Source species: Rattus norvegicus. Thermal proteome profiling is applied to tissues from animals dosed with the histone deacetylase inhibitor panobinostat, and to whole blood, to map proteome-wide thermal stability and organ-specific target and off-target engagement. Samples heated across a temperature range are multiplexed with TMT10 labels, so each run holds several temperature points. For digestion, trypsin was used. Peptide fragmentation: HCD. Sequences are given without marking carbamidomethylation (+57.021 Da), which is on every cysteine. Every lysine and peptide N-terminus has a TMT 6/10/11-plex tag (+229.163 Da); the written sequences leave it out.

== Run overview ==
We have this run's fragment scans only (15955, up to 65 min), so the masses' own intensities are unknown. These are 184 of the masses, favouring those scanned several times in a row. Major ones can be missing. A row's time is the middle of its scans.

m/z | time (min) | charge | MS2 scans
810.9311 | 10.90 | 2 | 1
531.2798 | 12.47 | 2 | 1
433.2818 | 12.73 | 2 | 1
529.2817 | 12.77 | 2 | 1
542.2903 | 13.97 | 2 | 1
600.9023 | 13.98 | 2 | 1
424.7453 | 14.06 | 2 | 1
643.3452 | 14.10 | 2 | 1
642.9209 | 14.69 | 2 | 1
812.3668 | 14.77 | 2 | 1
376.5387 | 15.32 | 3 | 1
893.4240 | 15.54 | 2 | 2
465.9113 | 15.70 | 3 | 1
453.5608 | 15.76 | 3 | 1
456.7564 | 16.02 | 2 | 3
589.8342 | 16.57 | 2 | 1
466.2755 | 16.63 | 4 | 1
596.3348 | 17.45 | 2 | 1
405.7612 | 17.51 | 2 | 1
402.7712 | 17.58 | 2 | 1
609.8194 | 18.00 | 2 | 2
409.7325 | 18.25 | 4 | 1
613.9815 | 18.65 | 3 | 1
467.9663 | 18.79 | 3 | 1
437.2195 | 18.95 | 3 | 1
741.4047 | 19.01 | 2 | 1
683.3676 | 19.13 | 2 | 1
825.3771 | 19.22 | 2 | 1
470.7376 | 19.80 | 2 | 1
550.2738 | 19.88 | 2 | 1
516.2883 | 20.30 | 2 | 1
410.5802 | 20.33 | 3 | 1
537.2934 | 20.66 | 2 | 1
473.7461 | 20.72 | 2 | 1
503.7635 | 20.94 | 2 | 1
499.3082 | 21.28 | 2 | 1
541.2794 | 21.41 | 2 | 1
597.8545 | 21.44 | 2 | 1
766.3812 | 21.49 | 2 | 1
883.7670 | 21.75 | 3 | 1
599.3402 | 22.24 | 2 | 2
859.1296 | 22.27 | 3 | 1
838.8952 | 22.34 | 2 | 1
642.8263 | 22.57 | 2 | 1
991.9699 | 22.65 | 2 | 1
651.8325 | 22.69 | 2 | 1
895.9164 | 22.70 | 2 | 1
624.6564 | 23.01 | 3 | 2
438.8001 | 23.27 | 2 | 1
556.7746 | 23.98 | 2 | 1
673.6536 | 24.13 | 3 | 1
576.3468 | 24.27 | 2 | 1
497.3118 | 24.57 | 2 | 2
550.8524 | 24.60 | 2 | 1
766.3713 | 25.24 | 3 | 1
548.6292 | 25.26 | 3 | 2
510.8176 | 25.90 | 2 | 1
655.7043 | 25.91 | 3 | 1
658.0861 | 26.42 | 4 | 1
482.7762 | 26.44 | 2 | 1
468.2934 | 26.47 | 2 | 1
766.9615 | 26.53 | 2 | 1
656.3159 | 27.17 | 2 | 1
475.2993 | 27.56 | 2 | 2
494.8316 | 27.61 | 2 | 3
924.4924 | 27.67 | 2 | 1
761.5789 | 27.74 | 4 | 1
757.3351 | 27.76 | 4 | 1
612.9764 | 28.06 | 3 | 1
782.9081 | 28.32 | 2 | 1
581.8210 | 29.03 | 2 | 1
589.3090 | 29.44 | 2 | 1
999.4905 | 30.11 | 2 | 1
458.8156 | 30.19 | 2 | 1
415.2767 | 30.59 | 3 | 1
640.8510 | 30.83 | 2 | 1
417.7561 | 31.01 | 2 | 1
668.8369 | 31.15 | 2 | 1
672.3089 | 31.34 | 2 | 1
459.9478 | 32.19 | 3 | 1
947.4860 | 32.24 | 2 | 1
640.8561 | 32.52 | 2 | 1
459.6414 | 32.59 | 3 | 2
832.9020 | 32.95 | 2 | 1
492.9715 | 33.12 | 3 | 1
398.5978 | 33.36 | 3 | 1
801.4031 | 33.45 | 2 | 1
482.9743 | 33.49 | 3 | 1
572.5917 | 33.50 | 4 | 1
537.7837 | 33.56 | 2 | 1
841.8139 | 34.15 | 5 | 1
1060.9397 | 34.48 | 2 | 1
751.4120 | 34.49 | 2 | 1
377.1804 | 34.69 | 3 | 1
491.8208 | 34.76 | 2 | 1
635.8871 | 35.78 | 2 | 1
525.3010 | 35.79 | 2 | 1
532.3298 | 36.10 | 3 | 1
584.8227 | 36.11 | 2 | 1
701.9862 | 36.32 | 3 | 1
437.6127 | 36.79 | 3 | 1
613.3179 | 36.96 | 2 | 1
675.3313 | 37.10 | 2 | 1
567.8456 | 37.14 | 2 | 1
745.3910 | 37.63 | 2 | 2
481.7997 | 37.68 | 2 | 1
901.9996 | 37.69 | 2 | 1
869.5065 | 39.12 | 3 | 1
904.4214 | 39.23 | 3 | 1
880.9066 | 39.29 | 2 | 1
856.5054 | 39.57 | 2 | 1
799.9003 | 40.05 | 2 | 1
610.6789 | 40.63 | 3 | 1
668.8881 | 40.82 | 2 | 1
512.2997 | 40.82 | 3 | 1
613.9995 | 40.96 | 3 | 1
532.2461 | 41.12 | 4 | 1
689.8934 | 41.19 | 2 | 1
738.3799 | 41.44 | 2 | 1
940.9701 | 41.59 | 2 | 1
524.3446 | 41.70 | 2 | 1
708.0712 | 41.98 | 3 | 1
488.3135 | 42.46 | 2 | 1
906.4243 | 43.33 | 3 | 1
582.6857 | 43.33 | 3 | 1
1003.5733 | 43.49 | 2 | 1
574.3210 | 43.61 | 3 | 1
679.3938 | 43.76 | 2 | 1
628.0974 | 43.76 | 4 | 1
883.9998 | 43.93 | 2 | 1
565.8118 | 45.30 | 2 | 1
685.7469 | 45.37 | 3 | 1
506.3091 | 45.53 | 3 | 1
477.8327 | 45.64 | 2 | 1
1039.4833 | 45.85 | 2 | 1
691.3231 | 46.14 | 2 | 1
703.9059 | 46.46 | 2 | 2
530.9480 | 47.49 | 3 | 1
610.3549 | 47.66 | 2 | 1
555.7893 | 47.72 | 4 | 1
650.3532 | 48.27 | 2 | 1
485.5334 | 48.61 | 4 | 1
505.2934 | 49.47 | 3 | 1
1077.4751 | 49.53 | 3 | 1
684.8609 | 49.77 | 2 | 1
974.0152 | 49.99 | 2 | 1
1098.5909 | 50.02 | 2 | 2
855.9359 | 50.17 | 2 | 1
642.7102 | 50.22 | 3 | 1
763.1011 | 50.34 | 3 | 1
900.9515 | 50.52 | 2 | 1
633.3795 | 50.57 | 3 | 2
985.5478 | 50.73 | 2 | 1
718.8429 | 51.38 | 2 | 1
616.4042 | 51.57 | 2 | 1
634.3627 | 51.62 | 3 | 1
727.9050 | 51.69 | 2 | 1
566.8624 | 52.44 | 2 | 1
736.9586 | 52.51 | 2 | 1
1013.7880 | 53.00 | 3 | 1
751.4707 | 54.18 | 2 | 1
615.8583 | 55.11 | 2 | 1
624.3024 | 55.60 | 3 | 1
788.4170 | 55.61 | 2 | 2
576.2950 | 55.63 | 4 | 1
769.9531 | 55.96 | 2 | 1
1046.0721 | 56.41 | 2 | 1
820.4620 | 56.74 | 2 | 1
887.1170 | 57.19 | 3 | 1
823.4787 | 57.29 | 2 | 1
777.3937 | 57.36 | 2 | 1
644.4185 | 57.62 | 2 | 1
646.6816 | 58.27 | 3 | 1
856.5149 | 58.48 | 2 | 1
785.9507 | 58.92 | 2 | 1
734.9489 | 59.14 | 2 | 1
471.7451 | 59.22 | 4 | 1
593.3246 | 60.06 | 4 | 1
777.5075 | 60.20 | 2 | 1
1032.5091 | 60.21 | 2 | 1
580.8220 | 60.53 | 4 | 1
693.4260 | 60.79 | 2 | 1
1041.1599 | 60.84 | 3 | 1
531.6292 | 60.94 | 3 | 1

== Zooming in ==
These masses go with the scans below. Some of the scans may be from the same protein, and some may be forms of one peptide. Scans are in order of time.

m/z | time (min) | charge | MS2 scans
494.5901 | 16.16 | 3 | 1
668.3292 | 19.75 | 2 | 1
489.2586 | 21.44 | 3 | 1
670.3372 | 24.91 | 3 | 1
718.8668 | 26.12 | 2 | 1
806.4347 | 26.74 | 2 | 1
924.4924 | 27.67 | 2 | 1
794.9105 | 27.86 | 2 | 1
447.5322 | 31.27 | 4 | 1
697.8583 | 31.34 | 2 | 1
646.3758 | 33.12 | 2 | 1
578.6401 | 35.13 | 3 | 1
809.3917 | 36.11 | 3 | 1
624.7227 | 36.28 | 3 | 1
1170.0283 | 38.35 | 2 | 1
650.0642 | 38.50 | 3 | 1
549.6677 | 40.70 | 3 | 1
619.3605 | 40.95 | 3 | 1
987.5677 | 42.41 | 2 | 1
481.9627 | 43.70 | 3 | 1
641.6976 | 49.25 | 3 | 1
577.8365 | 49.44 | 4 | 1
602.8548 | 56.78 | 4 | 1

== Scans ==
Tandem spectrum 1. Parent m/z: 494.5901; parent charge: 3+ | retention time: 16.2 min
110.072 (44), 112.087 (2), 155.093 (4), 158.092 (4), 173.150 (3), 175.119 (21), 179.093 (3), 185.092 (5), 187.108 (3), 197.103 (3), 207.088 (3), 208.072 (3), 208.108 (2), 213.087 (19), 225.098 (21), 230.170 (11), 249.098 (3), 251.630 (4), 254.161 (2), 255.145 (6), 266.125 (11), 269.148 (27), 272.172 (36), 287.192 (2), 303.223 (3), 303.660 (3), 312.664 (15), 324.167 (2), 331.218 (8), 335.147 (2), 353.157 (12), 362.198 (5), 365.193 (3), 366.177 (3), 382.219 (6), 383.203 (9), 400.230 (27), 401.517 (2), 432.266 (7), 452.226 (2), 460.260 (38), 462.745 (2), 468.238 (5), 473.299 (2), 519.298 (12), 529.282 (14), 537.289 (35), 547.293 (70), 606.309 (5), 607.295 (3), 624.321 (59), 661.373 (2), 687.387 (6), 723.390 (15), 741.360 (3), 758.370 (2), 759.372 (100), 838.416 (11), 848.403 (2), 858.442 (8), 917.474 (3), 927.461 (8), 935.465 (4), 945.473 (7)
Labelled peaks: {"110.072": "immonium H", "112.087": "immonium R-NH3", "158.092": "y1-NH3", "175.119": "y1", "185.092": "int(SP)", "187.108": "int(VS)", "197.103": "int(SH-CO)", "207.088": "int(SH-H2O)", "213.087": "int(PD)", "225.098": "int(SH)", "230.170": "cleaved tag", "254.161": "y2-H2O", "255.145": "y2-NH3", "266.125": "int(HQ)", "269.148": "y4²⁺", "272.172": "y2", "303.223": "a1", "303.660": "y5-H2O²⁺", "312.664": "y5²⁺", "324.167": "int(VSH)", "331.218": "b1", "335.147": "int(SHQ-H2O)", "353.157": "int(SHQ)", "362.198": "y6²⁺", "382.219": "y3-H2O", "383.203": "y3-NH3", "400.230": "y3", "432.266": "a2", "452.226": "int(VSHQ)", "460.260": "b2", "468.238": "y8²⁺", "519.298": "a3", "529.282": "b3-H2O", "537.289": "y4", "547.293": "b3", "606.309": "y5-H2O", "607.295": "y5-NH3", "624.321": "y5", "723.390": "y6", "741.360": "b5-H2O", "759.372": "b5", "838.416": "y7", "858.442": "b6", "917.474": "a7", "927.461": "b7-H2O", "935.465": "y8", "945.473": "b7"}
Likeliest peptide: TESPDVSHQPR, secure
Source protein: Family with sequence similarity 114, member A2 (Fam114a2, A0ABK0LAK6)

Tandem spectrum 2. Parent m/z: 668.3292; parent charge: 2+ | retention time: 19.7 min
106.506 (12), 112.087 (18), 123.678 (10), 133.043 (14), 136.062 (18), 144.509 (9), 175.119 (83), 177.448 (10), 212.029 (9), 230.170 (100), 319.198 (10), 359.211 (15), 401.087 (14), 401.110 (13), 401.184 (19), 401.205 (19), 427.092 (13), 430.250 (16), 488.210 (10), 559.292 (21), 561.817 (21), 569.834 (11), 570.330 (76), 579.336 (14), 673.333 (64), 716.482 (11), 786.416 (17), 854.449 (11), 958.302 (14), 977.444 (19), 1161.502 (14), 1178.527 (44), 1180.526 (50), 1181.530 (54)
Labelled peaks: {"112.087": "immonium R-NH3", "133.043": "immonium C(cam)", "175.119": "y1", "230.170": "cleaved tag", "359.211": "b1", "430.250": "b2", "559.292": "b3", "673.333": "b4", "786.416": "b5", "977.444": "y8"}
Likeliest peptide: EAENLCSQR, secure
Source protein: Meckelin (Tmem67, P0C152)

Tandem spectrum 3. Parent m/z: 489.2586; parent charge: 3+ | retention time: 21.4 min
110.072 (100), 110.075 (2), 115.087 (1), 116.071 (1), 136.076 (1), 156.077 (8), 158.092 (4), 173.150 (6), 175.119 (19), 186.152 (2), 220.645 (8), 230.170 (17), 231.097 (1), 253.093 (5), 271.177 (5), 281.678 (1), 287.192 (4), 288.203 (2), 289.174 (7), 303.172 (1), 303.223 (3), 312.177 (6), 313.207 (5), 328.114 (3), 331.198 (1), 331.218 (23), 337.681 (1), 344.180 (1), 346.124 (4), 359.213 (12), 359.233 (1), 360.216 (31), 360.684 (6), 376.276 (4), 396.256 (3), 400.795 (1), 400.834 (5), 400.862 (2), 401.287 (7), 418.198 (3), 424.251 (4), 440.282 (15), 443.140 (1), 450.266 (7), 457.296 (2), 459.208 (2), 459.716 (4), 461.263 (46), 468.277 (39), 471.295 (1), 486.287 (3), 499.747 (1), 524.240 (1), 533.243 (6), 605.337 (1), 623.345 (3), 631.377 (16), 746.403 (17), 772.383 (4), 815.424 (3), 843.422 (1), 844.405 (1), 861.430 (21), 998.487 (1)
Labelled peaks: {"110.072": "immonium H", "158.092": "y1-NH3", "175.119": "y1", "230.170": "cleaved tag", "231.097": "int(TE)", "253.093": "int(HN[+0.9840])", "271.177": "y2-NH3", "288.203": "y2", "303.172": "b3²⁺", "303.223": "a1", "328.114": "int(DTE-H2O)", "331.218": "b1", "344.180": "int(TEL)", "346.124": "int(DTE)", "360.684": "b4²⁺", "401.287": "y3", "418.198": "b5²⁺", "440.282": "a2", "450.266": "b2-H2O", "459.208": "int(DTEL)", "459.716": "b6-H2O²⁺", "468.277": "b2", "499.747": "y8²⁺", "524.240": "b7-H2O²⁺", "533.243": "b7²⁺", "605.337": "b3", "631.377": "y5", "746.403": "y6", "843.422": "y7-H2O", "844.405": "y7-NH3", "861.430": "y7", "998.487": "y8"}
Likeliest peptide: THHN[+0.9840]DTELIR, secure
Source protein: GMP synthase [glutamine-hydrolyzing] (Gmps, Q4V7C6)

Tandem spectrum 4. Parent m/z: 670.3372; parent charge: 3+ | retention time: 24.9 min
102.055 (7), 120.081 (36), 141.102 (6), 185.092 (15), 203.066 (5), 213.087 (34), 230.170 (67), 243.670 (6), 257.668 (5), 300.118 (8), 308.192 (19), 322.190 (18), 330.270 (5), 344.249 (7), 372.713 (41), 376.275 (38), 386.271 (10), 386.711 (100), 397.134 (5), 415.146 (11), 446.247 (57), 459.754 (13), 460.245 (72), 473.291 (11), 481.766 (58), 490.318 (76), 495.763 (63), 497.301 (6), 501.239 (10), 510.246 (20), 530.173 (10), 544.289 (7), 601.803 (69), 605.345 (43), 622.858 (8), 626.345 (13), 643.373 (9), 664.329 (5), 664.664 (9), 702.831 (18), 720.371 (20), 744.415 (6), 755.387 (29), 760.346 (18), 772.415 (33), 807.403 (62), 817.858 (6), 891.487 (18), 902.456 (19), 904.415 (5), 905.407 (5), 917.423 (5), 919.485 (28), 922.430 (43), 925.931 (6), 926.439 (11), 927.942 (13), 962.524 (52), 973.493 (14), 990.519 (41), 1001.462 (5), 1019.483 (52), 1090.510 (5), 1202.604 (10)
Labelled peaks: {"102.055": "immonium E", "120.081": "immonium F", "185.092": "int(PD-CO)", "203.066": "int(DS)", "213.087": "int(PD)", "230.170": "cleaved tag", "257.668": "b2²⁺", "300.118": "int(PDS)", "322.190": "b3²⁺", "376.275": "y1", "386.271": "b1", "386.711": "b4²⁺", "415.146": "int(PDSD)", "460.245": "b5²⁺", "473.291": "y2-NH3", "490.318": "y2", "495.763": "b6²⁺", "497.301": "b2-NH3", "501.239": "y7-H2O²⁺", "510.246": "y7²⁺", "530.173": "int(PDSDD)", "544.289": "b7²⁺", "601.803": "b8²⁺", "605.345": "y3", "626.345": "b3-NH3", "643.373": "b3", "664.329": "precursor-H2O³⁺", "664.664": "precursor-NH3³⁺", "702.831": "b10²⁺", "720.371": "y4", "744.415": "a4", "755.387": "b4-NH3", "760.346": "b11²⁺", "772.415": "b4", "807.403": "y5", "891.487": "a5", "902.456": "b5-NH3", "904.415": "y6-H2O", "905.407": "y6-NH3", "919.485": "b5", "922.430": "y6", "962.524": "a6", "973.493": "b6-NH3", "990.519": "b6", "1019.483": "y7", "1202.604": "b8"}
Likeliest peptide: RQEEFAPDSDDNK, secure
Source protein: Inverted formin 2 (Inf2, A0ABK0LVR6)

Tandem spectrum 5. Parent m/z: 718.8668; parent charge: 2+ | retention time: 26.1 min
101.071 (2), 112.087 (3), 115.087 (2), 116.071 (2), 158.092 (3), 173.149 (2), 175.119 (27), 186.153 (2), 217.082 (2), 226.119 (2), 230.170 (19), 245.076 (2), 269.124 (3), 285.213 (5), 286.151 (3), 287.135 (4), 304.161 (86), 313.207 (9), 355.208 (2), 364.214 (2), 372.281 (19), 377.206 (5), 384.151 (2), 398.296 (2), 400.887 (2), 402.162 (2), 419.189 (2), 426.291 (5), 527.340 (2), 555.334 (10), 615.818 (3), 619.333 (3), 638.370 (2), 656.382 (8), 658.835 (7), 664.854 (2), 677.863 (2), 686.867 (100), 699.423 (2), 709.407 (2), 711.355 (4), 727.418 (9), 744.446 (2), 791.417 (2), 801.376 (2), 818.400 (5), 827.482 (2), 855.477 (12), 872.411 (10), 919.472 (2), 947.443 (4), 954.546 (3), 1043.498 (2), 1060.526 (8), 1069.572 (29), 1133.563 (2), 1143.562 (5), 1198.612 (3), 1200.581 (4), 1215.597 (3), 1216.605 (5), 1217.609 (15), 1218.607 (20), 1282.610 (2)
Labelled peaks: {"101.071": "immonium Q", "112.087": "immonium R-NH3", "158.092": "y1-NH3", "175.119": "y1", "230.170": "cleaved tag", "286.151": "y2-H2O", "287.135": "y2-NH3", "304.161": "y2", "377.206": "b1", "402.162": "y3-NH3", "419.189": "y3", "426.291": "b2-CH4SO", "555.334": "b3-CH4SO", "619.333": "b3", "656.382": "b4-CH4SO", "686.867": "precursor-CH4SO²⁺", "727.418": "b5-CH4SO", "791.417": "b5", "801.376": "y7-NH3", "818.400": "y7", "855.477": "b6-CH4SO", "919.472": "b6", "947.443": "y8", "954.546": "b7-CH4SO", "1043.498": "y9-NH3", "1060.526": "y9", "1069.572": "b8-CH4SO", "1133.563": "b8", "1198.612": "b9-CH4SO"}
Likeliest peptide: M[+15.9949]IETAQVDER, secure
Source protein: Ras-related protein Rab-21 (Rab21, Q6AXT5)

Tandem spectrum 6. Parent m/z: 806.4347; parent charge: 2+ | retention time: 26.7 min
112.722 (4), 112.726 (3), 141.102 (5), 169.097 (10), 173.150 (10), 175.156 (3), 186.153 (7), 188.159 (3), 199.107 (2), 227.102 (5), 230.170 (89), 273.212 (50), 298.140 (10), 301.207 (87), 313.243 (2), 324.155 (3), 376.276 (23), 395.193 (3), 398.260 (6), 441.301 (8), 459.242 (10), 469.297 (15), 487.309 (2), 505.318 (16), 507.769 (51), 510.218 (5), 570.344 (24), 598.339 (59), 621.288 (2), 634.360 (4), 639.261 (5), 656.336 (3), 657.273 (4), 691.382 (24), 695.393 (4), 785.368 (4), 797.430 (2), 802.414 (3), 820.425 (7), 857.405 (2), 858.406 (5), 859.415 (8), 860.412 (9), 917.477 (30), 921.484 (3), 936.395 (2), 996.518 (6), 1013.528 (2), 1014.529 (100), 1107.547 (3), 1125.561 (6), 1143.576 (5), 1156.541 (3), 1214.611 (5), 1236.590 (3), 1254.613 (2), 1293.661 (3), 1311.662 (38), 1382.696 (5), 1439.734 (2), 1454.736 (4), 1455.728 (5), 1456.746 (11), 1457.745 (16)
Labelled peaks: {"141.102": "int(PA-CO)", "169.097": "int(PA)", "199.107": "int(EP-CO)", "227.102": "int(EP)", "230.170": "cleaved tag", "273.212": "a1", "298.140": "int(PAE)", "301.207": "b1", "324.155": "int(EPP)", "376.276": "y1", "395.193": "int(PAEP)", "398.260": "b2", "441.301": "a3", "459.242": "y6²⁺", "469.297": "b3", "487.309": "y2-H2O", "505.318": "y2", "507.769": "y7²⁺", "510.218": "int(PPEGE)", "570.344": "a4", "598.339": "b4", "621.288": "int(PAEPPE)", "634.360": "y3", "639.261": "int(PPEGEE)", "656.336": "y10²⁺", "691.382": "y4", "695.393": "b5", "797.430": "precursor-H2O²⁺", "802.414": "y5-H2O", "820.425": "y5", "917.477": "y6", "921.484": "b7", "996.518": "y7-H2O", "1014.529": "y7", "1107.547": "b9", "1125.561": "y8-H2O", "1143.576": "y8", "1214.611": "y9", "1236.590": "b10", "1293.661": "y10-H2O", "1311.662": "y10"}
Likeliest peptide: APAEPPEGEEK, secure
Source protein: Chromodomain-helicase-DNA-binding protein 4 (Chd4, E9PU01)

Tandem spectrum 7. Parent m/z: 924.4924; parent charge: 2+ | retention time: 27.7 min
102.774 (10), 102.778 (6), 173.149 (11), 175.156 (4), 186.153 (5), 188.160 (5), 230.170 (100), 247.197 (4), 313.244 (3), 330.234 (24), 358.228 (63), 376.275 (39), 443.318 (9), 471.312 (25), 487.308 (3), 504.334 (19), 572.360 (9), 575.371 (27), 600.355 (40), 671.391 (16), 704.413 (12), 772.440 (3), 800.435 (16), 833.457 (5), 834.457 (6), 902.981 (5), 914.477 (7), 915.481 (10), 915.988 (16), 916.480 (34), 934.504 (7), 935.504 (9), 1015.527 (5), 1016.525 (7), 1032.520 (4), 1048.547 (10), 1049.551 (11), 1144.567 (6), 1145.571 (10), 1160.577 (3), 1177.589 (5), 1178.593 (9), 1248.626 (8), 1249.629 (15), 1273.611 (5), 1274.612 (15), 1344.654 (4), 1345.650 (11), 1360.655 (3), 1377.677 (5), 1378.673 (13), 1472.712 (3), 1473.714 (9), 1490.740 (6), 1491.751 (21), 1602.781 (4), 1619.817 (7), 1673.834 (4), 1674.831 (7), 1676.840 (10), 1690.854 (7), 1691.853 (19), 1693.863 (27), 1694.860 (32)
Labelled peaks: {"230.170": "cleaved tag", "330.234": "a1", "358.228": "b1", "376.275": "y1", "443.318": "a2", "471.312": "b2", "487.308": "y2-NH3", "504.334": "y2", "572.360": "a3", "575.371": "y3", "600.355": "b3", "671.391": "b4", "704.413": "y4", "772.440": "a5", "800.435": "b5", "833.457": "y5", "914.477": "b6", "915.481": "precursor-H2O²⁺", "915.988": "precursor-H2O²⁺ iso1", "934.504": "y6", "1015.527": "b7", "1048.547": "y7", "1049.551": "y7 iso1", "1144.567": "b8", "1177.589": "y8", "1248.626": "y9", "1273.611": "b9", "1344.654": "b10", "1377.677": "y10", "1472.712": "b11", "1473.714": "y11-NH3", "1490.740": "y11"}
Likeliest peptide: QLEAENTEEAQK, secure
Source protein: Family with sequence similarity 114, member A2 (Fam114a2, A0ABK0LAK6)

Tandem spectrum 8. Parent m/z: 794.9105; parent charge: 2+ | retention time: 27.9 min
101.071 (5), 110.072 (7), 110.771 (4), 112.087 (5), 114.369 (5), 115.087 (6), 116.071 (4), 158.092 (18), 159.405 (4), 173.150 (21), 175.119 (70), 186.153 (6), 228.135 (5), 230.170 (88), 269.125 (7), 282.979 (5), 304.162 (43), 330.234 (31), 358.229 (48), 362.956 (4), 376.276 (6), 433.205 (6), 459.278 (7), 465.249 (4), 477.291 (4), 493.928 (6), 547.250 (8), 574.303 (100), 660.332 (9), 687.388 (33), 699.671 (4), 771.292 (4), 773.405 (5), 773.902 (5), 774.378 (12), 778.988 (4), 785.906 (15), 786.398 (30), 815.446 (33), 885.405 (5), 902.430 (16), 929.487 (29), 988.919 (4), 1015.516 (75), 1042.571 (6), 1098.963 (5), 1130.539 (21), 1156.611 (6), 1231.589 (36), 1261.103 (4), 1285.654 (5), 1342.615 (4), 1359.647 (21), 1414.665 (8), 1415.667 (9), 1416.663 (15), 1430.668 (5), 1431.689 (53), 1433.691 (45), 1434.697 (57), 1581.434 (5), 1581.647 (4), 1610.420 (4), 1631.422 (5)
Labelled peaks: {"101.071": "immonium Q", "112.087": "immonium R-NH3", "158.092": "y1-NH3", "175.119": "y1", "228.135": "int(NL)", "230.170": "cleaved tag", "304.162": "y2", "330.234": "a1", "358.229": "b1", "433.205": "y3", "459.278": "b2", "547.250": "y4", "574.303": "b3", "660.332": "y5", "687.388": "b4", "774.378": "y6", "785.906": "precursor-H2O²⁺", "786.398": "precursor-NH3²⁺", "815.446": "b5", "885.405": "y7-NH3", "902.430": "y7", "929.487": "b6", "1015.516": "y8", "1042.571": "b7", "1130.539": "y9", "1156.611": "b8", "1231.589": "y10", "1285.654": "b9"}
Likeliest peptide: QTDIQNLNEER, secure
Source protein: Meiosis regulator for oocyte development (Mios, D3Z9C0)

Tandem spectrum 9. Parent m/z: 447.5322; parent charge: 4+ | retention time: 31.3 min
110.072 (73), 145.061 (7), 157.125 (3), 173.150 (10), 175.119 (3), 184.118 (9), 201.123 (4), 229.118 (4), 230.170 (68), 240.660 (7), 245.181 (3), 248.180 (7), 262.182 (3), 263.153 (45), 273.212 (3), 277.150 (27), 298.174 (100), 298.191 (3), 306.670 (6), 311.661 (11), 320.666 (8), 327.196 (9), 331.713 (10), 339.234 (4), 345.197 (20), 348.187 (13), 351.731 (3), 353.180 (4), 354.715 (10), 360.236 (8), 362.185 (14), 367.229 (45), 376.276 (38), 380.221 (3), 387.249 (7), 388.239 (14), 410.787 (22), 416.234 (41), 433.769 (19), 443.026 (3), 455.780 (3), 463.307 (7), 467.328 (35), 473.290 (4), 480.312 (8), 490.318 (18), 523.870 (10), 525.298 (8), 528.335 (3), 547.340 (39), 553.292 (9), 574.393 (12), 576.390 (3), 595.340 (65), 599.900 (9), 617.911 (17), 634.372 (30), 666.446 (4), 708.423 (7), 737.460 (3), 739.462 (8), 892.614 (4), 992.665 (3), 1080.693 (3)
Labelled peaks: {"110.072": "immonium H", "230.170": "cleaved tag", "245.181": "y2³⁺", "277.150": "b3²⁺", "311.661": "b4-H2O²⁺", "320.666": "b4²⁺", "345.197": "b1", "362.185": "b5-H2O²⁺", "376.276": "y1", "388.239": "a2", "410.787": "y3²⁺", "416.234": "b2", "443.026": "precursor-H2O⁴⁺", "467.328": "y4²⁺", "523.870": "y5²⁺", "525.298": "a3", "553.292": "b3", "574.393": "y6²⁺", "617.911": "y7²⁺"}
Likeliest peptide: DAHSTLLSKK, secure
Source protein: Nipsnap homolog 1 (Nipsnap1, A0A8I6ALY8)

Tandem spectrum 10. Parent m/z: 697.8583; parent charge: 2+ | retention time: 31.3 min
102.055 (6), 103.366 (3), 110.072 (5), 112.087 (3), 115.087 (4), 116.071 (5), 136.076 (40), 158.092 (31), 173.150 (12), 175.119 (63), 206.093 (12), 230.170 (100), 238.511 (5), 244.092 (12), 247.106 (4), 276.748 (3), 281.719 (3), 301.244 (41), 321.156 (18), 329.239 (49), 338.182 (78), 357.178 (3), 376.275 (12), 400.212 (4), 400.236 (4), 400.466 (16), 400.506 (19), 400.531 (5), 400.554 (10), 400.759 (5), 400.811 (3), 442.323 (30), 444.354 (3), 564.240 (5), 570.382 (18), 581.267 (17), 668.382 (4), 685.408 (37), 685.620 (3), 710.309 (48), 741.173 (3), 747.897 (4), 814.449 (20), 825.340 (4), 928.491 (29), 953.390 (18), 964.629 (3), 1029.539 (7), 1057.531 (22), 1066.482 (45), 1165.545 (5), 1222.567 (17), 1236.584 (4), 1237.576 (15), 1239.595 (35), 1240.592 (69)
Labelled peaks: {"102.055": "immonium E", "112.087": "immonium R-NH3", "136.076": "immonium Y", "158.092": "y1-NH3", "175.119": "y1", "230.170": "cleaved tag", "244.092": "int(QD)", "301.244": "a1", "321.156": "y2-NH3", "329.239": "b1", "338.182": "y2", "357.178": "int(LQD)", "442.323": "b2", "564.240": "y4-NH3", "570.382": "b3", "581.267": "y4", "668.382": "b4-NH3", "685.408": "b4", "710.309": "y5", "814.449": "b5", "825.340": "y6", "928.491": "b6", "953.390": "y7", "1029.539": "a7", "1057.531": "b7", "1066.482": "y8"}
Likeliest peptide: VLQDENEYR, secure
Source protein: Non-SMC condensin I complex, subunit G (Ncapg, D3ZD72)

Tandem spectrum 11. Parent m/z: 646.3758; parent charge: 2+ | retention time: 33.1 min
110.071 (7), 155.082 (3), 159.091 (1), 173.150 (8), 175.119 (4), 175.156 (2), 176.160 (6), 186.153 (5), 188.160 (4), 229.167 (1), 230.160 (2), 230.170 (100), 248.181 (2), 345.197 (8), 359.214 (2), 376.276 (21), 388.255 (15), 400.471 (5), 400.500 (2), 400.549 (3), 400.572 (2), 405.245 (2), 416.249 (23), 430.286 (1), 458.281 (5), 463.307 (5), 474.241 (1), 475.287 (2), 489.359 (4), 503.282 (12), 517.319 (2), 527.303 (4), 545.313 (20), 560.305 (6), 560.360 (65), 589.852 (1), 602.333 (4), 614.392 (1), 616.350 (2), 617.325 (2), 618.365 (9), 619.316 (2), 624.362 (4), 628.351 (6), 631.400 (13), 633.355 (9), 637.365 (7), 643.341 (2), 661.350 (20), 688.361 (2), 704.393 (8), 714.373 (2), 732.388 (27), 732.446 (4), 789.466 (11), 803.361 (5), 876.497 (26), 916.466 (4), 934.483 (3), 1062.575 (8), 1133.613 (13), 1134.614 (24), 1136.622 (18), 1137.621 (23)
Labelled peaks: {"159.091": "immonium W", "230.170": "cleaved tag", "376.276": "y1", "388.255": "a1", "416.249": "b1", "463.307": "y2", "475.287": "a2", "503.282": "b2", "560.305": "b3", "560.360": "y3", "631.400": "y4", "633.355": "a4", "637.365": "precursor-H2O²⁺", "643.341": "b4-H2O", "661.350": "b4", "704.393": "a5", "714.373": "b5-H2O", "732.388": "b5", "732.446": "y5", "789.466": "y6", "876.497": "y7", "916.466": "b7"}
Likeliest peptide: WSGTAPSK, secure
Source protein: Double-strand break repair protein MRE11 (Mre11, Q9JIM0)

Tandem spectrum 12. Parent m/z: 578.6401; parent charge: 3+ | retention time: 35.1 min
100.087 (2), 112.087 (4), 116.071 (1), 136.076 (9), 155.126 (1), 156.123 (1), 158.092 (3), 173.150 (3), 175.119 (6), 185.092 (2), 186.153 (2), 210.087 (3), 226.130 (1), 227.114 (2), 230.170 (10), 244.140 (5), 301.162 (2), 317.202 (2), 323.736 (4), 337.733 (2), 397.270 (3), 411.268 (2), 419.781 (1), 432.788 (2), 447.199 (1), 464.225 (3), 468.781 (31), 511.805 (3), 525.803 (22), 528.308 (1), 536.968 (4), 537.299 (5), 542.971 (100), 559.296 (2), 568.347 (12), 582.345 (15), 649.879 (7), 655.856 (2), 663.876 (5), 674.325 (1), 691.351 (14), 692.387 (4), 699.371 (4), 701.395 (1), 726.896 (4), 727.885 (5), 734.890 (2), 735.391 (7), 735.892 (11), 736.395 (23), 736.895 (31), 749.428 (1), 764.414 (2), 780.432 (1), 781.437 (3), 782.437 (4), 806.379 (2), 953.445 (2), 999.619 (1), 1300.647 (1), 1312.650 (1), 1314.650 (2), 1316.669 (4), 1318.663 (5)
Labelled peaks: none made
Likeliest peptide: no confident match

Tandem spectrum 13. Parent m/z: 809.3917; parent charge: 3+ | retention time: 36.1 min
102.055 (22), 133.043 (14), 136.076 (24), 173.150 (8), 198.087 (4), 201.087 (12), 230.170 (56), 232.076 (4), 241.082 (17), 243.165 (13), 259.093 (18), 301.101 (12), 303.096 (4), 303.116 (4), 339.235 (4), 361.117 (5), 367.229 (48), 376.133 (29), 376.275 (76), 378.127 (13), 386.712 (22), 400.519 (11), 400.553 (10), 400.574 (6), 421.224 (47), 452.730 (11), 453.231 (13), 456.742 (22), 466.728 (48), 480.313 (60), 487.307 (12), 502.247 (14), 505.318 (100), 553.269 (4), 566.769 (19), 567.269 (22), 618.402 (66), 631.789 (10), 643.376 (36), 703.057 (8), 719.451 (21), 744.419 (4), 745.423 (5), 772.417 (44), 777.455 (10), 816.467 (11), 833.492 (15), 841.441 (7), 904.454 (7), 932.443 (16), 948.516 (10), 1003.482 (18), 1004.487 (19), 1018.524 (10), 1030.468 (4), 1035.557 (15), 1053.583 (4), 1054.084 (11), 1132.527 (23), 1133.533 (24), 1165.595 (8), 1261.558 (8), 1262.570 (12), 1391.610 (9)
Labelled peaks: {"102.055": "immonium E", "133.043": "immonium C(cam)", "136.076": "immonium Y", "201.087": "int(AE)", "230.170": "cleaved tag", "232.076": "int(CA)", "241.082": "int(EE-H2O)", "259.093": "int(EE)", "339.235": "a1", "361.117": "int(ECA)", "367.229": "b1", "376.275": "y1", "386.712": "b4²⁺", "466.728": "b5²⁺", "480.313": "b2", "487.307": "y2-H2O", "502.247": "b6²⁺", "505.318": "y2", "566.769": "b7²⁺", "567.269": "b7²⁺ iso1", "618.402": "y3", "643.376": "b3", "719.451": "y4", "744.419": "a4", "745.423": "a4 iso1", "772.417": "b4", "816.467": "y5-NH3", "833.492": "y5", "904.454": "a5", "932.443": "b5", "948.516": "y6", "1003.482": "b6", "1004.487": "b6 iso1", "1018.524": "y7-NH3", "1035.557": "y7", "1132.527": "b7", "1133.533": "b7 iso1"}
Likeliest peptide: HLYECAEEESDNTLEK picked at isotope +1, secure
Source protein: Meiosis regulator for oocyte development (Mios, D3Z9C0)

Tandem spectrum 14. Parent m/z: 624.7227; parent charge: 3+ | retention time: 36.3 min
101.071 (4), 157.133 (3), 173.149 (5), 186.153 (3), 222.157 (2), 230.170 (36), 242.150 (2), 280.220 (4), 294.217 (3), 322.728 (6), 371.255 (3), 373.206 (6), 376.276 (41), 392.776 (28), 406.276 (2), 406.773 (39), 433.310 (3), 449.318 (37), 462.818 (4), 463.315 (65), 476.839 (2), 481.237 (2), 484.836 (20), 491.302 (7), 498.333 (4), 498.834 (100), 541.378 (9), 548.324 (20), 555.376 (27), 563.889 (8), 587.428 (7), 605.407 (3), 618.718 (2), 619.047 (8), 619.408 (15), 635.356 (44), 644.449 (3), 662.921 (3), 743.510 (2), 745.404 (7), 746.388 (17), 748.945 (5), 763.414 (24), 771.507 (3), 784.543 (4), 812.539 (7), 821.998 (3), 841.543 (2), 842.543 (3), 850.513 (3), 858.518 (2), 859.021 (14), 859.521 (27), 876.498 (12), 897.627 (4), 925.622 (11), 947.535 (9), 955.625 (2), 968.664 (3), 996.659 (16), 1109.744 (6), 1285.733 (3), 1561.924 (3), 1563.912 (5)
Labelled peaks: {"101.071": "immonium Q", "230.170": "cleaved tag", "242.150": "int(IQ)", "294.217": "b1²⁺", "322.728": "b2²⁺", "371.255": "b3²⁺", "373.206": "y5-H2O²⁺", "376.276": "y1", "406.773": "b4²⁺", "463.315": "b5²⁺", "491.302": "y2", "498.834": "b6²⁺", "548.324": "y3", "555.376": "b7²⁺", "587.428": "b1", "618.718": "precursor-H2O³⁺", "619.047": "precursor-NH3³⁺", "619.408": "b8²⁺", "635.356": "y4", "644.449": "b2", "662.921": "b9²⁺", "745.404": "y5-H2O", "746.388": "y5-NH3", "748.945": "b11²⁺", "763.414": "y5", "784.543": "a4", "812.539": "b4", "876.498": "y6", "897.627": "a5", "925.622": "b5", "947.535": "y7", "968.664": "a6", "996.659": "b6", "1109.744": "b7", "1285.733": "y11"}
Likeliest peptide: KGPALAIQSGDK, secure
Source protein: RNA-binding protein 14 (Rbm14, M0R9Q1)

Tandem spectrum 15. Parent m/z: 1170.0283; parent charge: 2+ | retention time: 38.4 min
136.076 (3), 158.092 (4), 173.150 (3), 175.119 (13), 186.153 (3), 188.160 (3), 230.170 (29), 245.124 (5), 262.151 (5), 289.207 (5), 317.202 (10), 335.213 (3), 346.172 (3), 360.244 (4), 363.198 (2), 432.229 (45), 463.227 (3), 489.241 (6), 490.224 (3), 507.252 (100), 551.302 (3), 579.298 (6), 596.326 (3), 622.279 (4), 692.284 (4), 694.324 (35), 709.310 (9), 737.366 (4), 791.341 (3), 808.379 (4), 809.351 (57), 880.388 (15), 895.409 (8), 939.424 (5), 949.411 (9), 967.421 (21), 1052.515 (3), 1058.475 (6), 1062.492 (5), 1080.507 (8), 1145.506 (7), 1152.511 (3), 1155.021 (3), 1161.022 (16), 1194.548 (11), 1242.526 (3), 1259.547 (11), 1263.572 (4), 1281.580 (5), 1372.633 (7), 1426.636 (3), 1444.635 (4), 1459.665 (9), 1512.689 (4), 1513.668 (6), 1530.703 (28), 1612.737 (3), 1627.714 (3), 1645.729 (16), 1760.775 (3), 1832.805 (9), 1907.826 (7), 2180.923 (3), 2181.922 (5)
Labelled peaks: {"136.076": "immonium Y", "158.092": "y1-NH3", "175.119": "y1", "230.170": "cleaved tag", "245.124": "y2-NH3", "262.151": "y2", "289.207": "a1", "317.202": "b1", "346.172": "y3-NH3", "363.198": "y3", "432.229": "b2", "489.241": "y5-H2O", "490.224": "y5-NH3", "507.252": "y5", "551.302": "a3", "579.298": "b3", "622.279": "y6", "692.284": "y7-NH3", "694.324": "b4", "709.310": "y7", "791.341": "b5-H2O", "808.379": "y8", "809.351": "b5", "880.388": "b6", "895.409": "y9", "939.424": "a7", "949.411": "b7-H2O", "967.421": "b7", "1052.515": "a8", "1058.475": "y10", "1062.492": "b8-H2O", "1080.507": "b8", "1145.506": "y11", "1161.022": "precursor-H2O²⁺", "1194.548": "b9", "1242.526": "y12-NH3", "1259.547": "y12", "1263.572": "b10-H2O", "1281.580": "b10", "1372.633": "y13", "1426.636": "b11-H2O", "1444.635": "b11", "1459.665": "y14", "1512.689": "y15-H2O", "1513.668": "b12-H2O", "1530.703": "y15", "1612.737": "b13-H2O", "1627.714": "y16-H2O", "1645.729": "y16", "1832.805": "b15", "1907.826": "y18"}
Likeliest peptide: SDFDDASINSYSVSDGSTSR, secure
Source protein: Chromodomain-helicase-DNA-binding protein 4 (Chd4, E9PU01)

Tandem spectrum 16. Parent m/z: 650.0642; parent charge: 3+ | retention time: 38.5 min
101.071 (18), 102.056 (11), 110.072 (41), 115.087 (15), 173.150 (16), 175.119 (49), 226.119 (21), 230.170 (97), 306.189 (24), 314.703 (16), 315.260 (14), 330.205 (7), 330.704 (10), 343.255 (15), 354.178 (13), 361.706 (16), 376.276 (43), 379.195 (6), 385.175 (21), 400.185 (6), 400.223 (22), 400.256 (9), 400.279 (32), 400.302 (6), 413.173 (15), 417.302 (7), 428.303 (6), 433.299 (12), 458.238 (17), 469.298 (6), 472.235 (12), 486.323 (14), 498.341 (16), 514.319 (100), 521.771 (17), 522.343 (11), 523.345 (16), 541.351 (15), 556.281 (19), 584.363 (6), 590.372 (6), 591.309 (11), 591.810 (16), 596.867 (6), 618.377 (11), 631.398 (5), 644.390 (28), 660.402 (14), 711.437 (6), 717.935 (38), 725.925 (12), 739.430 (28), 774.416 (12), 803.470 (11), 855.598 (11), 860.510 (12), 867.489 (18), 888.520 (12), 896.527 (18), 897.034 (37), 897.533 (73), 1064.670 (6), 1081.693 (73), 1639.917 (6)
Labelled peaks: {"101.071": "immonium Q", "102.056": "immonium E", "175.119": "y1", "230.170": "cleaved tag", "315.260": "a1", "343.255": "b1", "354.178": "int(PQQ)", "400.279": "b2", "428.303": "y5²⁺", "486.323": "a3", "498.341": "y4", "514.319": "b3", "541.351": "y7²⁺", "584.363": "int(PEK)", "596.867": "y8-NH3²⁺", "644.390": "precursor-NH3³⁺", "660.402": "y9-H2O²⁺", "711.437": "a5", "717.935": "y10²⁺", "725.925": "b9²⁺", "739.430": "b5", "803.470": "y12²⁺", "855.598": "y5", "867.489": "b6", "1064.670": "y7-NH3", "1081.693": "y7"}
Likeliest peptide: LGNPQQPEKPLIR, secure
Source protein: Double-strand break repair protein MRE11 (Mre11, Q9JIM0)

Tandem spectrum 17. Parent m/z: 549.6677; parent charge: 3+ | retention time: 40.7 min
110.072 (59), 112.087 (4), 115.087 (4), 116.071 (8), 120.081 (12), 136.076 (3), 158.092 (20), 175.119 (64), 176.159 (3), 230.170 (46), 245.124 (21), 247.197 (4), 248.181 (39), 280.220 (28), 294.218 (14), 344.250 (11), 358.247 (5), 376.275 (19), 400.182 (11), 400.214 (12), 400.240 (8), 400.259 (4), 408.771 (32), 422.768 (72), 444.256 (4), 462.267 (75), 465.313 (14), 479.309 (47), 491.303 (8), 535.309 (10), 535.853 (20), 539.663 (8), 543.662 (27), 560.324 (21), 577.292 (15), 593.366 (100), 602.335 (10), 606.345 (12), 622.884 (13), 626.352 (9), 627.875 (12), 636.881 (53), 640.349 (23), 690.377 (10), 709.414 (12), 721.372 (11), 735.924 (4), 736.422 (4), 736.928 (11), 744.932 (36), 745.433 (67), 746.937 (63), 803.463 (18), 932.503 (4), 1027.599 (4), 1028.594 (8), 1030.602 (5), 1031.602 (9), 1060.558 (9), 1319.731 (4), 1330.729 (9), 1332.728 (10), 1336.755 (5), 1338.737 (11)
Labelled peaks: {"112.087": "immonium R-NH3", "158.092": "y1-NH3", "175.119": "y1", "230.170": "cleaved tag", "245.124": "y2-NH3", "294.218": "b1²⁺", "358.247": "b2²⁺", "422.768": "b3²⁺", "444.256": "y4-H2O", "462.267": "y4", "479.309": "b4²⁺", "535.853": "b5²⁺", "543.662": "precursor-H2O³⁺", "577.292": "y5", "593.366": "b6²⁺", "627.875": "b7-H2O²⁺", "636.881": "b7²⁺", "690.377": "y6", "803.463": "y7", "932.503": "y8", "1060.558": "y9"}
Likeliest peptide: KQELIDSISR, secure
Source protein: Protein Shroom2 (Shroom2, Q7TP36)

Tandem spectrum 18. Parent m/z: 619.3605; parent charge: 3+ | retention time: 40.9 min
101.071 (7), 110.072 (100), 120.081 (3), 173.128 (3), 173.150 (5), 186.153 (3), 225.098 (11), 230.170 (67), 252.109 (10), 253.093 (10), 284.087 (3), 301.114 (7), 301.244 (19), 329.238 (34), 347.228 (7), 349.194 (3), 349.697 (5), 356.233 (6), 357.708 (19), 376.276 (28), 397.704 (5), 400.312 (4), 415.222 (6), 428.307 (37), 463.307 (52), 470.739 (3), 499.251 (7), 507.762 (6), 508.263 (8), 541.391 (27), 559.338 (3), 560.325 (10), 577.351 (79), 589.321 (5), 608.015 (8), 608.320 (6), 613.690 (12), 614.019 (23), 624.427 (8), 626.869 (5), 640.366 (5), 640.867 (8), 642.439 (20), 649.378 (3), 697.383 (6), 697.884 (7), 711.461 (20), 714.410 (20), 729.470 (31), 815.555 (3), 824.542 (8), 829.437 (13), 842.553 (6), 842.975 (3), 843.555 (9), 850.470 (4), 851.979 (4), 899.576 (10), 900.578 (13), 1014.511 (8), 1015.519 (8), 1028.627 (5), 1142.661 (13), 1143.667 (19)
Labelled peaks: {"101.071": "immonium Q", "110.072": "immonium H", "225.098": "int(DH-CO)", "230.170": "cleaved tag", "252.109": "int(HN)", "253.093": "int(DH)", "301.114": "int(GQD)", "301.244": "a1", "329.238": "b1", "349.194": "y4-NH3²⁺", "357.708": "y4²⁺", "376.276": "y1", "400.312": "a2", "415.222": "y5²⁺", "428.307": "b2", "463.307": "y2", "470.739": "y6-NH3²⁺", "499.251": "y7-NH3²⁺", "507.762": "y7²⁺", "508.263": "y7²⁺ iso1", "541.391": "b3", "559.338": "y3-H2O", "560.325": "y3-NH3", "577.351": "y3", "624.427": "b4-H2O", "640.366": "b10²⁺", "640.867": "b10²⁺ iso1", "642.439": "b4", "697.383": "b11²⁺", "697.884": "b11²⁺ iso1", "711.461": "b5-H2O", "714.410": "y4", "729.470": "b5", "824.542": "b6-H2O", "829.437": "y5", "842.553": "b6", "899.576": "b7", "1014.511": "y7", "1015.519": "y7 iso1", "1142.661": "b9"}
Likeliest peptide: VVLTSLGQDHNSK, secure
Source protein: Meiosis regulator for oocyte development (Mios, D3Z9C0)

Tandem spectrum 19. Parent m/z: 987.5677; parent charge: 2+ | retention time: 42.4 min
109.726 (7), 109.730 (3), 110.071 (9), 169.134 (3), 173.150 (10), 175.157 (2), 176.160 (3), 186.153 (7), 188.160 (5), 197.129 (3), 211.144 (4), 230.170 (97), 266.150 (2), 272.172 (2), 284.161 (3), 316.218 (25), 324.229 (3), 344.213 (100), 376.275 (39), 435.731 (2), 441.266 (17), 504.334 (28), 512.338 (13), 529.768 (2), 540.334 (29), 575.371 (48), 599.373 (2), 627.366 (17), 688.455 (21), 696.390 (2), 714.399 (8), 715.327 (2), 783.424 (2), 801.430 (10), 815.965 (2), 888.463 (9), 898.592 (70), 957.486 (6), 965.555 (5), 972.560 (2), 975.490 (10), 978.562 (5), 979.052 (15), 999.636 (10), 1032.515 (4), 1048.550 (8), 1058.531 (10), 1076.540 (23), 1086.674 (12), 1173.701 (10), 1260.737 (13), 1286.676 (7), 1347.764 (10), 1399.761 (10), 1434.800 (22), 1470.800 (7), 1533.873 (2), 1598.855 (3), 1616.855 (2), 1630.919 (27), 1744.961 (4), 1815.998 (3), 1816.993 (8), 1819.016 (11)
Labelled peaks: {"169.134": "int(PV-CO)", "197.129": "int(PV)", "211.144": "int(PL)", "230.170": "cleaved tag", "266.150": "int(PVS-H2O)", "284.161": "int(PVS)", "316.218": "a1", "324.229": "int(PLL)", "344.213": "b1", "376.275": "y1", "441.266": "b2", "504.334": "y2", "512.338": "a3", "540.334": "b3", "575.371": "y3", "599.373": "a4", "627.366": "b4", "688.455": "y4", "696.390": "b5-H2O", "714.399": "b5", "783.424": "b6-H2O", "801.430": "b6", "815.965": "y14²⁺", "888.463": "b7", "898.592": "y6", "957.486": "b8-H2O", "975.490": "b8", "978.562": "precursor-H2O²⁺", "979.052": "precursor-NH3²⁺", "999.636": "y7", "1048.550": "a9", "1058.531": "b9-H2O", "1076.540": "b9", "1086.674": "y8", "1173.701": "y9", "1260.737": "y10", "1286.676": "b11", "1347.764": "y11", "1399.761": "b12", "1434.800": "y12", "1470.800": "b13", "1533.873": "y13", "1598.855": "b14", "1630.919": "y14"}
Likeliest peptide: NPVSSSSSTPLLAQK, secure
Source protein: Similar to SLAM family member 7 (Predicted), isoform CRA_a (Slamf7, A6JG05)

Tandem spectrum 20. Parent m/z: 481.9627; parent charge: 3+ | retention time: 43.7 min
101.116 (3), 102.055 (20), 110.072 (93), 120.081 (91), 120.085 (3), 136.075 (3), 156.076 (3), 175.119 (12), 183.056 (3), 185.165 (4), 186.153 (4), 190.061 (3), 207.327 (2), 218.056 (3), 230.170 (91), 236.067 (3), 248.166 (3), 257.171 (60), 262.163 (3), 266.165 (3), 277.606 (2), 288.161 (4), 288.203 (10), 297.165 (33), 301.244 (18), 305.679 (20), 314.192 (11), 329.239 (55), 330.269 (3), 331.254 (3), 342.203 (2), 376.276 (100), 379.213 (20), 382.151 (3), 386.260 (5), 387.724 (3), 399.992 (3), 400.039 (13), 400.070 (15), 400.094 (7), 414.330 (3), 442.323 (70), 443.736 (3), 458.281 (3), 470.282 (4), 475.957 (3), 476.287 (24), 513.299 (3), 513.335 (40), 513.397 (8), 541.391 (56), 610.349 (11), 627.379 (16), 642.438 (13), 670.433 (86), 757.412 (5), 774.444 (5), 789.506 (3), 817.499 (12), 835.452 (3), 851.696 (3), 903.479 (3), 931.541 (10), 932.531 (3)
Labelled peaks: {"102.055": "immonium E", "110.072": "immonium H", "120.081": "immonium F", "230.170": "cleaved tag", "257.171": "y2²⁺", "301.244": "a1", "305.679": "y3-NH3²⁺", "314.192": "y3²⁺", "329.239": "b1", "342.203": "int(LVE)", "376.276": "y1", "379.213": "y4-NH3²⁺", "387.724": "y4²⁺", "414.330": "a2", "442.323": "b2", "443.736": "y5-NH3²⁺", "475.957": "precursor-H2O³⁺", "476.287": "precursor-NH3³⁺", "513.335": "y2", "513.397": "a3", "541.391": "b3", "610.349": "y3-NH3", "627.379": "y3", "642.438": "a4", "670.433": "b4", "757.412": "y4-NH3", "774.444": "y4", "789.506": "a5", "817.499": "b5", "903.479": "y5", "931.541": "b6"}
Likeliest peptide: VLVEFNHK, secure
Source protein: COMM domain containing 10 (Commd10, Q68FS9)

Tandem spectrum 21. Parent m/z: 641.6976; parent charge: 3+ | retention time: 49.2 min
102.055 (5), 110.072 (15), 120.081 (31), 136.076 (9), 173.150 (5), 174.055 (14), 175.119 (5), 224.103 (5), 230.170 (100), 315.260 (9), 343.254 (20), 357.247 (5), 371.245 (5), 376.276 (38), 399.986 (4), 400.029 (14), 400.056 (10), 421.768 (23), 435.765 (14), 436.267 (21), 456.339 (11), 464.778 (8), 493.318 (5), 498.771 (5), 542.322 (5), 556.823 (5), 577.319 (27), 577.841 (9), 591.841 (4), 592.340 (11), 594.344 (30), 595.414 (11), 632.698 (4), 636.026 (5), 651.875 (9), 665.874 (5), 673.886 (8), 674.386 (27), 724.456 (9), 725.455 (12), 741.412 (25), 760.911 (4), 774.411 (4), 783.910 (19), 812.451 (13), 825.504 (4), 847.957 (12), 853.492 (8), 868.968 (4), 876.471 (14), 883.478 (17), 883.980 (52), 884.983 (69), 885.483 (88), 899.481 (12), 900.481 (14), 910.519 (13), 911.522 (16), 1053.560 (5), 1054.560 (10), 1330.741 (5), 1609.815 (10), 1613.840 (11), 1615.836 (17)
Labelled peaks: {"102.055": "immonium E", "120.081": "immonium F", "230.170": "cleaved tag", "315.260": "a1", "343.254": "b1", "371.245": "b4²⁺", "376.276": "y1", "435.765": "b5²⁺", "456.339": "b2", "498.771": "y6²⁺", "577.319": "y2-NH3", "591.841": "b9²⁺", "594.344": "y2", "595.414": "b3-NH3", "636.026": "precursor-NH3³⁺", "724.456": "b4-NH3", "741.412": "y3", "774.411": "b11²⁺", "812.451": "y4", "853.492": "b5-NH3", "899.481": "y5", "910.519": "b6-NH3", "1053.560": "y7"}
Likeliest peptide: ILREEGPSAFW[+31.9898]K, probable
Source protein: Electrogenic aspartate/glutamate antiporter SLC25A12, mitochondrial (Slc25a12, F1LX07)

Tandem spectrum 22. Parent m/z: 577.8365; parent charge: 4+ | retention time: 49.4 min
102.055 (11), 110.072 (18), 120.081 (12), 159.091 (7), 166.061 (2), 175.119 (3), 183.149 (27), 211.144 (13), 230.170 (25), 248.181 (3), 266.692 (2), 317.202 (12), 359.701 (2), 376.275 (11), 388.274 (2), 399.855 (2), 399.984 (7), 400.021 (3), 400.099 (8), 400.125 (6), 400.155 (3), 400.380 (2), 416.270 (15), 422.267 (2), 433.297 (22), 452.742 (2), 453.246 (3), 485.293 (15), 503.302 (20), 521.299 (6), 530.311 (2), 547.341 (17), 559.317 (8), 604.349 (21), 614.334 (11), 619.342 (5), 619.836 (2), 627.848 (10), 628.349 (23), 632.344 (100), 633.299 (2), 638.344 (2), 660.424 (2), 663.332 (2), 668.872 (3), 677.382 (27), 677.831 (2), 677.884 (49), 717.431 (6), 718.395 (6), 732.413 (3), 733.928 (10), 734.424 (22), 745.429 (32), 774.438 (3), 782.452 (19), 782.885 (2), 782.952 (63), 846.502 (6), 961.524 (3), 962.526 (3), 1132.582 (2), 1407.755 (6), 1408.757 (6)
Labelled peaks: {"102.055": "immonium E", "110.072": "immonium H", "159.091": "immonium W", "183.149": "int(LP-CO)", "211.144": "int(LP)", "230.170": "cleaved tag", "317.202": "b1", "376.275": "y1", "388.274": "a2", "416.270": "b2", "433.297": "y2", "485.293": "b3-H2O", "503.302": "b3", "530.311": "y3-NH3", "547.341": "y3", "559.317": "y7²⁺", "604.349": "a4", "614.334": "b4-H2O", "627.848": "y8²⁺", "632.344": "b4", "660.424": "y4", "668.872": "y9-NH3²⁺", "677.382": "y9²⁺", "717.431": "a5", "718.395": "int(PIVHRD)", "733.928": "y10²⁺", "745.429": "b5", "782.452": "y11²⁺", "846.502": "y5", "961.524": "y6", "962.526": "y6 iso1"}
Likeliest peptide: SVSELPIVHRDWLNGK, secure
Source protein: Ig gamma-2A chain C region (Igg-2a, P20760)

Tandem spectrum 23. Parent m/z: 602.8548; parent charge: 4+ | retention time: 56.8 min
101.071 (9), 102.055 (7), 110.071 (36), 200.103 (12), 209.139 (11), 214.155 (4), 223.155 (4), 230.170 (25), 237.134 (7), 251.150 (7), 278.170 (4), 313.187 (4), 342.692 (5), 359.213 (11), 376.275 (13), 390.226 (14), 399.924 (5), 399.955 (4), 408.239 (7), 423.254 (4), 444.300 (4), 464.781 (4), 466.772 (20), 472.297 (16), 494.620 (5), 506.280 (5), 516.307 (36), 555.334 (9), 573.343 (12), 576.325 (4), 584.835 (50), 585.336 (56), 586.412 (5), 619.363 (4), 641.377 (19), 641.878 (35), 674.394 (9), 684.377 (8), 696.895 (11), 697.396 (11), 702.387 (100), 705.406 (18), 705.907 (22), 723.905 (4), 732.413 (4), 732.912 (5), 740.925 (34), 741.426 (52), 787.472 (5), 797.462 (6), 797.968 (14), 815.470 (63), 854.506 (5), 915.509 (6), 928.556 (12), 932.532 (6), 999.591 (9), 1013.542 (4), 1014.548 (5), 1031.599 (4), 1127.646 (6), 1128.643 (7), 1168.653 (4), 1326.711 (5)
Labelled peaks: {"101.071": "immonium Q", "102.055": "immonium E", "110.071": "immonium H", "200.103": "int(AQ)", "209.139": "int(HV-CO)", "223.155": "int(LH-CO)", "230.170": "cleaved tag", "237.134": "int(HV)", "251.150": "int(LH)", "313.187": "int(IAQ)", "359.213": "b1", "376.275": "y1", "390.226": "y8³⁺", "423.254": "y5²⁺", "444.300": "a2", "466.772": "y6²⁺", "472.297": "b2", "516.307": "y7²⁺", "555.334": "b3-H2O", "573.343": "b3", "576.325": "y8-NH3²⁺", "584.835": "y8²⁺", "585.336": "y8²⁺ iso1", "641.377": "y9²⁺", "674.394": "a4", "684.377": "b4-H2O", "696.895": "y10-NH3²⁺", "697.396": "y10-NH3²⁺ iso1", "702.387": "b4", "705.406": "y10²⁺", "705.907": "y10²⁺ iso1", "732.413": "y11-NH3²⁺", "732.912": "y11-NH3²⁺ iso1", "740.925": "y11²⁺", "741.426": "y11²⁺ iso1", "787.472": "a5", "797.462": "y12²⁺", "815.470": "b5", "915.509": "y6-NH3", "928.556": "b6", "932.532": "y6", "999.591": "b7", "1031.599": "y7", "1127.646": "b8", "1128.643": "b8 iso1", "1168.653": "y8"}
Likeliest peptide: EITELIAQLHVSSRPEK, secure
Source protein: Family with sequence similarity 114, member A2 (Fam114a2, A0ABK0LAK6)

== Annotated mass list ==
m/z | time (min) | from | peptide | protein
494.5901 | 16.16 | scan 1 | TESPDVSHQPR | Fam114a2
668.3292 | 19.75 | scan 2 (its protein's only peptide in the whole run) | EAENLCSQR | Tmem67 (rests on one peptide)
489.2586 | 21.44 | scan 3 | THHN[+0.9840]DTELIR | Gmps
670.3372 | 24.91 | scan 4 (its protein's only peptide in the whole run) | RQEEFAPDSDDNK | Inf2 (rests on one peptide)
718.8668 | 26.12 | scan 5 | M[+15.9949]IETAQVDER | Rab21
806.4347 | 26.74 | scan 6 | APAEPPEGEEK | Chd4
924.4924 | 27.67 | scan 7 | QLEAENTEEAQK | Fam114a2
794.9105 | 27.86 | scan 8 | QTDIQNLNEER | Mios
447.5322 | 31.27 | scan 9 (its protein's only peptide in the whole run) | DAHSTLLSKK | Nipsnap1 (rests on one peptide)
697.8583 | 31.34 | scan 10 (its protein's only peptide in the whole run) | VLQDENEYR | Ncapg (rests on one peptide)
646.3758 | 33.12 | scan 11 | WSGTAPSK | Mre11
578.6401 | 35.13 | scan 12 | unknown | -
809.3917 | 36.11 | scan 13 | HLYECAEEESDNTLEK picked at isotope +1 | Mios
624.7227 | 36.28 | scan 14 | KGPALAIQSGDK | Rbm14
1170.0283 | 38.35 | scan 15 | SDFDDASINSYSVSDGSTSR | Chd4
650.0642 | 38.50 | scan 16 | LGNPQQPEKPLIR | Mre11
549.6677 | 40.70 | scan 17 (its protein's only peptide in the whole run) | KQELIDSISR | Shroom2 (rests on one peptide)
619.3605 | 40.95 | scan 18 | VVLTSLGQDHNSK | Mios
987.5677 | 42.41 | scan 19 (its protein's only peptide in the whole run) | NPVSSSSSTPLLAQK | Slamf7 (rests on one peptide)
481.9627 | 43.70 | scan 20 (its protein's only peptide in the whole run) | VLVEFNHK | Commd10 (rests on one peptide)
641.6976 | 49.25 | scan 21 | ILREEGPSAFW[+31.9898]K | Slc25a12
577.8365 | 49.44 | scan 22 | SVSELPIVHRDWLNGK | Igg-2a
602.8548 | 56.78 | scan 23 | EITELIAQLHVSSRPEK | Fam114a2

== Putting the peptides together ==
- Scans 1, 7 and 23: 3 peptides of Family with sequence similarity 114, member A2 (Fam114a2, A0ABK0LAK6). These scans cover residues 310-326, 355-366 and 487-497 of its 499 residues.
- Scans 6 and 15: 2 peptides of Chromodomain-helicase-DNA-binding protein 4 (Chd4, E9PU01). These scans cover residues 319-338 and 1623-1633 of its 1928 residues.
- Scans 8, 13 and 18: 3 peptides of Meiosis regulator for oocyte development (Mios, D3Z9C0). These scans cover residues 87-99, 373-388 and 481-491 of its 876 residues.
- Scans 11 and 16: 2 peptides of Double-strand break repair protein MRE11 (Mre11, Q9JIM0). These scans cover residues 352-364 and 664-671 of its 706 residues.